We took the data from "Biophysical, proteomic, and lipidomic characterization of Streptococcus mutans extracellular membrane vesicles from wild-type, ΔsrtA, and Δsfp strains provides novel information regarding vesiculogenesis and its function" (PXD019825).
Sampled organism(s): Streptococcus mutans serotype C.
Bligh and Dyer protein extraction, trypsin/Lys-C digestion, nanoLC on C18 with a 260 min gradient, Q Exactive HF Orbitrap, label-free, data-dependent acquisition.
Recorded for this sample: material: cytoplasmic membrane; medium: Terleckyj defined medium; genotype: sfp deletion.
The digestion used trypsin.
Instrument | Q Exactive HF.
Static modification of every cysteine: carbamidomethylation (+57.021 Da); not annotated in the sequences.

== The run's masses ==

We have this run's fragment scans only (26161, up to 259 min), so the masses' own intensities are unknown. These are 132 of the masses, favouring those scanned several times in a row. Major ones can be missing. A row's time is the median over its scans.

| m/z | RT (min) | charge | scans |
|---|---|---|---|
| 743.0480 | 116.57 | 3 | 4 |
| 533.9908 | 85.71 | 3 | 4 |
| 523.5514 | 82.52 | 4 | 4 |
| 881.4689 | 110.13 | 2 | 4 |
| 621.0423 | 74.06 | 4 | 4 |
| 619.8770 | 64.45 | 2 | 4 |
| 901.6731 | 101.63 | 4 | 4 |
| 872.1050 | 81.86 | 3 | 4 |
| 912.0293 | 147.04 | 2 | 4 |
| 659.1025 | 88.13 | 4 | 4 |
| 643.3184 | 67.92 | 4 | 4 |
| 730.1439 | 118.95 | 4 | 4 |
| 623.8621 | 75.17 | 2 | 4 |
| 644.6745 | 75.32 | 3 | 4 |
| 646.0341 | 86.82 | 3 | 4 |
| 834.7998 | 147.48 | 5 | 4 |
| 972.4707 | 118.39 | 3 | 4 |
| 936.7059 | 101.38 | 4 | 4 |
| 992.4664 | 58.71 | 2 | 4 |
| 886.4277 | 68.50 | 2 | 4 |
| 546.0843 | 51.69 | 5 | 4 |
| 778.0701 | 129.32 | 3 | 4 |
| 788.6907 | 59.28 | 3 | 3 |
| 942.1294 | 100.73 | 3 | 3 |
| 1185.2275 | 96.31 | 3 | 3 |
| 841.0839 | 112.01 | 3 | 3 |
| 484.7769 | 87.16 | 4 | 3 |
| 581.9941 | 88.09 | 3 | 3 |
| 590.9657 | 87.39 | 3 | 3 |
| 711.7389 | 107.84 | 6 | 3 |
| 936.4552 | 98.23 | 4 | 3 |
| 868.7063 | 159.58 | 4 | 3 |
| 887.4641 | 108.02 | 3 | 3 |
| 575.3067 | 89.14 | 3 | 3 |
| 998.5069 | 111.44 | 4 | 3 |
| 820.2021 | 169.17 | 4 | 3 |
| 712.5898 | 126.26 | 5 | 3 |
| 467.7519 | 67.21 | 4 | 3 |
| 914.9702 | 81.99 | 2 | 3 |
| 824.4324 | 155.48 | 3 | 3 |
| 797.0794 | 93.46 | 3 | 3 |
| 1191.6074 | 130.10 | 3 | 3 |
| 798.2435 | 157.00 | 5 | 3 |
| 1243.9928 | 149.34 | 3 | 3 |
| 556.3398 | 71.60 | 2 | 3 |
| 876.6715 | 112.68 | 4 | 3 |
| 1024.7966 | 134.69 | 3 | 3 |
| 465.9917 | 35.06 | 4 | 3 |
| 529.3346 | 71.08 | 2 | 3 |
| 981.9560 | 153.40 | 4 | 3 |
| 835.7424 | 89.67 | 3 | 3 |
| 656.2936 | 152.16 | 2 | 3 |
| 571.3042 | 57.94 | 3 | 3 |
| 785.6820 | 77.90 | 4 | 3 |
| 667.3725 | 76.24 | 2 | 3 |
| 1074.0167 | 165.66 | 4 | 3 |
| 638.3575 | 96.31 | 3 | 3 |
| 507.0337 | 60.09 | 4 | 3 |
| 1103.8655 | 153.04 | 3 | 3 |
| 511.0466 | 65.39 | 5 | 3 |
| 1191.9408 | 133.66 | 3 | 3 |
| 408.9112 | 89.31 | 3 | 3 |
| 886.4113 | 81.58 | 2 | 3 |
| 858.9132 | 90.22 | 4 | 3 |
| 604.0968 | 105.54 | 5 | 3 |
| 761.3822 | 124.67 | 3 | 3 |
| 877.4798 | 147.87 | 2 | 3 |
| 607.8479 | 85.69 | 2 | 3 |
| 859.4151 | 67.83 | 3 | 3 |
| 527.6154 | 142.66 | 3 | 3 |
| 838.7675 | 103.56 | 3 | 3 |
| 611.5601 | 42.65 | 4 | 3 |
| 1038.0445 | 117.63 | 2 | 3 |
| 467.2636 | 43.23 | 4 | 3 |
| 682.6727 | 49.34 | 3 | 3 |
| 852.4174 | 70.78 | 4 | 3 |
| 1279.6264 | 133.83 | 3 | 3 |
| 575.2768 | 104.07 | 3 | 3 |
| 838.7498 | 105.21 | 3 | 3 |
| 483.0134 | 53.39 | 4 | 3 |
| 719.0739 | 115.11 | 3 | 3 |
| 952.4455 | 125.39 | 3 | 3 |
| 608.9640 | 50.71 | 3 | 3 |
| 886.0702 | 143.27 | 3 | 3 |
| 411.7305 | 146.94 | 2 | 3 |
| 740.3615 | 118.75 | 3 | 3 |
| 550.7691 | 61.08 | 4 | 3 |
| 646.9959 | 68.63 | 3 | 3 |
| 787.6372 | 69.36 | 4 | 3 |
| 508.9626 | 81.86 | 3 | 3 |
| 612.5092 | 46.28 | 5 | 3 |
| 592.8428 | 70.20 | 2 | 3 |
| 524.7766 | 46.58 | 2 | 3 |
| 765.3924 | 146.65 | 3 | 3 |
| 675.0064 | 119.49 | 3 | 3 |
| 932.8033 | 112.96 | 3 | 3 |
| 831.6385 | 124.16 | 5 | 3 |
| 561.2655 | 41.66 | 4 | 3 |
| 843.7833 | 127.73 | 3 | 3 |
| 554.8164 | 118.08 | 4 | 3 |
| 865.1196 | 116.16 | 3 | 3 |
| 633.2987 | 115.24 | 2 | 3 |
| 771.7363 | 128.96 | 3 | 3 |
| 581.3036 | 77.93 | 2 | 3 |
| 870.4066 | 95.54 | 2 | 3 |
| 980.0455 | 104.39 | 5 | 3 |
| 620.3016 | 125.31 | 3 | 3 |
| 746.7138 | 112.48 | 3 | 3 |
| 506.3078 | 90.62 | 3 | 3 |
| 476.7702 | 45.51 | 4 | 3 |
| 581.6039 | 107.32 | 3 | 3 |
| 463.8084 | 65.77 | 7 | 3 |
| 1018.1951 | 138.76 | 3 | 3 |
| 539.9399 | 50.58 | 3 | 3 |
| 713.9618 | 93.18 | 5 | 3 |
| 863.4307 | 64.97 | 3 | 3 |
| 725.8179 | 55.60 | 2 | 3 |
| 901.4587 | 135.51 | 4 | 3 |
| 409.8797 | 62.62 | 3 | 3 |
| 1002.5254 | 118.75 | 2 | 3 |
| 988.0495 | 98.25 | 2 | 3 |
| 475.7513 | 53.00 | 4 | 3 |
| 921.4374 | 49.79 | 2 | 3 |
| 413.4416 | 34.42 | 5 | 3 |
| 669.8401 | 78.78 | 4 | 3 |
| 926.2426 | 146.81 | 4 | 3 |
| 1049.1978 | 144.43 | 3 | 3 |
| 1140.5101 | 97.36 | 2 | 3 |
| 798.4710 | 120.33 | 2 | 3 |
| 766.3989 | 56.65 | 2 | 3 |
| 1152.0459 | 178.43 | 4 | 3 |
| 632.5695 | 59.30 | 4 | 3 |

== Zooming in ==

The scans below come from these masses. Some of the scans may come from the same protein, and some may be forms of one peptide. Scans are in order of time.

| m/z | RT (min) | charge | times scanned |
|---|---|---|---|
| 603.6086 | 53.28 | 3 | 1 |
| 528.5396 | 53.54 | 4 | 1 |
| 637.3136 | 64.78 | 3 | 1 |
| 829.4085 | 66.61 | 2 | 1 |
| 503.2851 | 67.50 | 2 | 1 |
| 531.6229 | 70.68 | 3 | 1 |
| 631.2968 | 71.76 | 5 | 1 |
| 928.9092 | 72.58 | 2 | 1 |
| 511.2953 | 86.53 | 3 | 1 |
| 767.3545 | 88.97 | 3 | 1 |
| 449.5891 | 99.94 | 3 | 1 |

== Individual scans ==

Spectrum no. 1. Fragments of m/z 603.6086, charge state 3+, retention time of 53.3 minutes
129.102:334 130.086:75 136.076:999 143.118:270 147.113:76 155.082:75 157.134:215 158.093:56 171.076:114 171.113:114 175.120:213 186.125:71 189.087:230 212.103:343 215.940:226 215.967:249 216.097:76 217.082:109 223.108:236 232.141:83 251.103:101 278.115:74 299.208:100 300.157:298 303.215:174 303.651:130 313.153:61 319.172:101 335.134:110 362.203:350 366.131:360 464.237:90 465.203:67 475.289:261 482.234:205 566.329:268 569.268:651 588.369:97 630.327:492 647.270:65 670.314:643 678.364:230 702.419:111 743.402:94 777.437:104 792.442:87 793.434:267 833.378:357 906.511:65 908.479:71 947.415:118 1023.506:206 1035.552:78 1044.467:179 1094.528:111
Explained peaks: immonium Y = 136.076, y1-NH3 = 158.093, y1 = 175.120, a2 = 189.087, b2 = 217.082, y2 = 232.141, internal TPN = 313.153, y3 = 319.172, internal GNY = 335.134, y4-NH3 = 465.203, y4 = 482.234, y5 = 569.268, b6-NH3 = 647.270, y6 = 670.314, y7 = 833.378, y8 = 947.415, y9 = 1044.467
Candidates, best first: {"SEGNYITPNYTSYSGR": "99%"}

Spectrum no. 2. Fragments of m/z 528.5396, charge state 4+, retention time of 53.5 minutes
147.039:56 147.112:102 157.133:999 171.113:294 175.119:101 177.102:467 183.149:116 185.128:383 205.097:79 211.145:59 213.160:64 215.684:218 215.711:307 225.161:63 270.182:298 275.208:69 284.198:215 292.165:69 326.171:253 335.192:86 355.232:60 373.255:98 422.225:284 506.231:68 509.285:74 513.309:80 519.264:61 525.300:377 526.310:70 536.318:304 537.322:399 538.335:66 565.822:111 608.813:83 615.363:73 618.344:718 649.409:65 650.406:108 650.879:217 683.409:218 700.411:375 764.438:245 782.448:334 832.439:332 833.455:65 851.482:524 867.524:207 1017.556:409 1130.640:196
Explained peaks: y1 = 147.112, y2 = 275.208, b4 = 506.231, y4 = 525.300, b11(2+) = 608.813, y7-H2O = 764.438, y7 = 782.448
Candidates, best first: {"FDKDSGLKPIDIGSISYKK": "90%"}
Probably mixed in: AIVAVLGKDVPVSSTK, 3+, precursor 528.65. Ions: b2 = 185.128, b3 = 284.198, y3 = 335.192, b4 = 355.232, y4 = 422.225, y6 = 618.344, y8 = 832.439, b9 = 867.524, y10 = 1017.556, y11 = 1130.640

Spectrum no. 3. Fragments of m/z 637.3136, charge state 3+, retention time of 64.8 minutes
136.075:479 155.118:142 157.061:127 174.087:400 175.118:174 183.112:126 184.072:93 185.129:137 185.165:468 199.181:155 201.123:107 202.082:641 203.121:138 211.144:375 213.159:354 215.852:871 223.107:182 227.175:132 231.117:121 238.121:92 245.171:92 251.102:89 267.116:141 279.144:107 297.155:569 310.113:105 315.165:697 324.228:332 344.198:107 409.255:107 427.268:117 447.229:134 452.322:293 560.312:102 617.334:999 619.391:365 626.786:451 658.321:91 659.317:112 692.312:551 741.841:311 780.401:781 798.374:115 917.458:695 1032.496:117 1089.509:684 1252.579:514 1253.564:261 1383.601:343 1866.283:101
Explained peaks: immonium Y = 136.075, a2 = 174.087, y1 = 175.118, internal SI-H2O = 183.112, b2-H2O = 184.072, internal IA = 185.129, internal IV-CO = 185.165, internal II-CO = 199.181, internal SI = 201.123, b2 = 202.082, internal VM-CO = 203.121, internal IV = 213.159, internal II = 227.175, internal VM = 231.117, b3-H2O = 297.155, internal GDH = 310.113, b3 = 315.165, internal IVM = 344.198, y4 = 447.229, y5 = 560.312, y6 = 617.334, y11(2+) = 626.786, y12(2+) = 692.312, y13(2+) = 741.841, y7 = 780.401, y14(2+) = 798.374, y8 = 917.458, y9 = 1032.496, y10 = 1089.509, y11 = 1252.579, y12 = 1383.601
Candidates, best first: {"NSIIVMYGDHYGIANSR": "99%"}

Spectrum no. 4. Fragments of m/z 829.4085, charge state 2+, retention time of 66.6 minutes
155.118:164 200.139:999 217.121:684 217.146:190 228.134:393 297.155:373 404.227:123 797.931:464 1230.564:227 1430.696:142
Explained peaks: a2 = 200.139, b2 = 228.134, b3-H2O = 297.155, y3 = 404.227, y11 = 1230.564, y13 = 1430.696
Candidates, best first: {"NISLSGETTTSYWAK": "60%"}

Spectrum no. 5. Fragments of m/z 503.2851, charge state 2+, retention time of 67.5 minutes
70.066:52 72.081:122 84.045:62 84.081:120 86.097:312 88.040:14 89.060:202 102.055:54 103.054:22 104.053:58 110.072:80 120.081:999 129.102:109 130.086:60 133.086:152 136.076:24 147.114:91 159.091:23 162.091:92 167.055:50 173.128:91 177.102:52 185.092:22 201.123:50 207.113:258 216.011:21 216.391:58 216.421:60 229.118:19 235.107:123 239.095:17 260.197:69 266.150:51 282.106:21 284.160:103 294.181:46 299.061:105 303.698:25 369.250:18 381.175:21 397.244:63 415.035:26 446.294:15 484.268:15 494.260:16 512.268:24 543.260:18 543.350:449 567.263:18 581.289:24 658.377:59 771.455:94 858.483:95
Explained peaks: immonium P = 70.066, immonium V = 72.081, immonium K-NH3 = 84.081, immonium L/I = 86.097, immonium D = 88.040, immonium F = 120.081, y1-H2O = 129.102, y1-NH3 = 130.086, y1 = 147.114, internal SL-CO = 173.128, internal PS = 185.092, internal SL = 201.123, a2 = 207.113, internal LD = 229.118, b2 = 235.107, y2 = 260.197, internal PSV-H2O = 266.150, internal PSV = 284.160, internal PSVI = 397.244, y4 = 446.294, y5 = 543.350, y6 = 658.377, y7 = 771.455, y8 = 858.483
Candidates, best first: {"FSLDPSVIK": "99%"}

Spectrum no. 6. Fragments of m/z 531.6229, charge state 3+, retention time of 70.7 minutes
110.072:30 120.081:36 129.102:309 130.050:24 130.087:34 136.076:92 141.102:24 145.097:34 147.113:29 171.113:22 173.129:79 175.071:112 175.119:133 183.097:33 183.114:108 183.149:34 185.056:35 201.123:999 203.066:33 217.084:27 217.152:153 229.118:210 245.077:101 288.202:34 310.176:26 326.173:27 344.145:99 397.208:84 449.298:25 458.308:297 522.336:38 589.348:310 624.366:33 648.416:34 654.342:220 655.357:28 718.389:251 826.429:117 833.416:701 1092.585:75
Explained peaks: y1-H2O = 129.102, y1-NH3 = 130.087, immonium Y = 136.076, y1 = 147.113, a2 = 175.071, b2-H2O = 185.056, b2 = 203.066, y2 = 310.176, y3 = 397.208, y6 = 654.342, b8 = 826.429, y10 = 1092.585
Candidates, best first: {"DSGLKPIDIGSISYK": "99%"}
Probably mixed in: DLDEMGIIR, 2+, precursor 531.27. Ions: y1 = 175.119, b2 = 229.118, y2 = 288.202, b3 = 344.145, y4 = 458.308, y5 = 589.348, y6 = 718.389, y7 = 833.416

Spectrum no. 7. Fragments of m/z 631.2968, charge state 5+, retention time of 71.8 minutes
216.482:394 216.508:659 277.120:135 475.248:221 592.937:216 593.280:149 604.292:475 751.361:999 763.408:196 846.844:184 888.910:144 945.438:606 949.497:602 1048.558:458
Explained peaks: internal FE = 277.120, y4 = 475.248, b15(3+) = 592.937, y5 = 604.292, y6 = 751.361, b15(2+) = 888.910, b16(2+) = 945.438
Candidates, best first: {"DFKRPQASQTDSHDYLYYSVFEEAQK": "60%"}

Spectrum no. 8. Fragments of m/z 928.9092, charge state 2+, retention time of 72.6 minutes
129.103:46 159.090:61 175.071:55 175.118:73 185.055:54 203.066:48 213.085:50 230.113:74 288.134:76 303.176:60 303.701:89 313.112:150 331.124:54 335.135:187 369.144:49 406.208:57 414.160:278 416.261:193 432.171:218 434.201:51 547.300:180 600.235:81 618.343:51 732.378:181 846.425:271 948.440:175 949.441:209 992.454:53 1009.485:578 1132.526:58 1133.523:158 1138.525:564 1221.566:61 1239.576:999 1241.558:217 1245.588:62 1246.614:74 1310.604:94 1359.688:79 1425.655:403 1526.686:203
Explained peaks: immonium W = 159.090, a2 = 175.071, y1 = 175.118, b2-H2O = 185.055, b2 = 203.066, internal QT = 230.113, internal TW = 288.134, y2 = 303.176, b3-H2O = 313.112, b3 = 331.124, b4-H2O = 414.160, y3 = 416.261, b4 = 432.171, y4 = 547.300, b5-H2O = 600.235, y5 = 618.343, y6 = 732.378, y7 = 846.425, y8-NH3 = 992.454, y8 = 1009.485, y9 = 1138.525, y10-H2O = 1221.566, y10 = 1239.576, y11 = 1425.655
Candidates, best first: {"DSQTWTEYNNAMLQR": "90%"}

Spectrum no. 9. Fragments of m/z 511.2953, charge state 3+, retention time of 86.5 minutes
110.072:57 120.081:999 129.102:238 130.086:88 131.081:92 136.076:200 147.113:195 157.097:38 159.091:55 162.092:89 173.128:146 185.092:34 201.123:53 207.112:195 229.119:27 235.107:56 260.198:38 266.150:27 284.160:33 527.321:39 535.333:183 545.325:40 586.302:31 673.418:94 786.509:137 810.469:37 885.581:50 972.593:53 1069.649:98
Relative to scan 5, the neutral mass is about 526.31 Da heavier. The peaks in common include scan 5's b2, y1 and y2. Shifted by that mass: that scan's y4 to 972.593 (y9 here), y5 to 1069.649 (y10 here).
Explained peaks: immonium F = 120.081, y1-H2O = 129.102, y1-NH3 = 130.086, y1 = 147.113, internal PS-CO = 157.097, internal SL-CO = 173.128, internal PS = 185.092, internal SL = 201.123, a2 = 207.112, internal LD = 229.119, b2 = 235.107, y2 = 260.198, internal PSV-H2O = 266.150, internal PSV = 284.160, y5-H2O = 527.321, y10(2+) = 535.333, y5 = 545.325, y6 = 673.418, y7 = 786.509, y8 = 885.581, y9 = 972.593, y10 = 1069.649
Candidates, best first: {"FSLDPSVIKADVLK": "99%"}

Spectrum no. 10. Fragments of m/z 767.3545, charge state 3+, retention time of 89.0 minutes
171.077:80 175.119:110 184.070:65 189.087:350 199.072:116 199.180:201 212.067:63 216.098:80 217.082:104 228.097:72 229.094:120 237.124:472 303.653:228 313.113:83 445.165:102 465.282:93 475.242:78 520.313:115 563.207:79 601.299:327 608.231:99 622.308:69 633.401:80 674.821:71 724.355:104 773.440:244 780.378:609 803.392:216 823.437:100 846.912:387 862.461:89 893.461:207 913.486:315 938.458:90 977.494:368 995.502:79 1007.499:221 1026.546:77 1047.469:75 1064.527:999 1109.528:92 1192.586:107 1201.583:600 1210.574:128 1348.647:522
Explained peaks: y1 = 175.119, a2 = 189.087, b2-H2O = 199.072, internal TN = 216.098, b2 = 217.082, internal NN = 229.094, b3-H2O = 313.113, b4 = 445.165, y3 = 475.242, y10(2+) = 601.299, b5 = 608.231, y4 = 622.308, y11(2+) = 674.821, y12(2+) = 724.355, y6 = 780.378, y14(2+) = 803.392, y15(2+) = 846.912, y7 = 893.461, y8 = 1007.499, y9 = 1064.527, y10 = 1201.583, y11 = 1348.647
Candidates, best first: {"DTNNYSSAVFHGNIGTFWNR": "99%"}

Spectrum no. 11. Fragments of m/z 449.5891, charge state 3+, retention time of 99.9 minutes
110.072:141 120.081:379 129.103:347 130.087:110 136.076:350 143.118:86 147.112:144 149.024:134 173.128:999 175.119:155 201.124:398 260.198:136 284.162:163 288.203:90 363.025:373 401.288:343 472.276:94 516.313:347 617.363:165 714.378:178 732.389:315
Explained peaks: a2 = 173.128, y1 = 175.119, b2 = 201.124, y2 = 288.203, y3 = 401.288, y4 = 516.313, y5 = 617.363, y6-H2O = 714.378, y6 = 732.389
Candidates, best first: {"SIISTIDTDLLR": "99%"}

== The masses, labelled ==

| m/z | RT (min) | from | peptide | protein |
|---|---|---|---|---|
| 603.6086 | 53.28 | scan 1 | SEGNYITPNYTSYSGR | Sulfatase N-terminal domain-containing protein (Q8DUW6) |
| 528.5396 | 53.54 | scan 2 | FDKDSGLKPIDIGSISYKK | Sulfatase N-terminal domain-containing protein (Q8DUW6) |
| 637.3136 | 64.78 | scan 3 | NSIIVMYGDHYGIANSR | Sulfatase N-terminal domain-containing protein (Q8DUW6) |
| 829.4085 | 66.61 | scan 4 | NISLSGETTTSYWAK (uncertain) | pbp1b, if the peptide is right |
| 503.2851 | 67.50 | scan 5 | FSLDPSVIK | pbp1b |
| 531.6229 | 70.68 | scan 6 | DSGLKPIDIGSISYK | Sulfatase N-terminal domain-containing protein (Q8DUW6) |
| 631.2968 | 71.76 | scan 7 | DFKRPQASQTDSHDYLYYSVFEEAQK (uncertain) | pbp1b, if the peptide is right |
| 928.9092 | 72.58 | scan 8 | DSQTWTEYNNAMLQR | Sulfatase N-terminal domain-containing protein (Q8DUW6) |
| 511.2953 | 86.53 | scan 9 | FSLDPSVIKADVLK | pbp1b |
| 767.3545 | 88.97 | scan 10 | DTNNYSSAVFHGNIGTFWNR | Sulfatase N-terminal domain-containing protein (Q8DUW6) |
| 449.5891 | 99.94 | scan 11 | SIISTIDTDLLR | pbp1b |

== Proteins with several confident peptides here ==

- Scans 1, 2, 3, 6, 8 and 10: 6 peptides of Sulfatase N-terminal domain-containing protein (SMU_775c, Q8DUW6). These scans cover residues 348-367, 480-496, 507-521, 581-596 and 642-660 of its 717 residues.
- Scans 5, 9 and 11: 3 peptides of Membrane carboxypeptidase, penicillin-binding protein 1b (pbp1b, Q8DS45). These scans cover residues 109-120 and 713-726 of its 784 residues. Scans 4 and 7 may belong here too.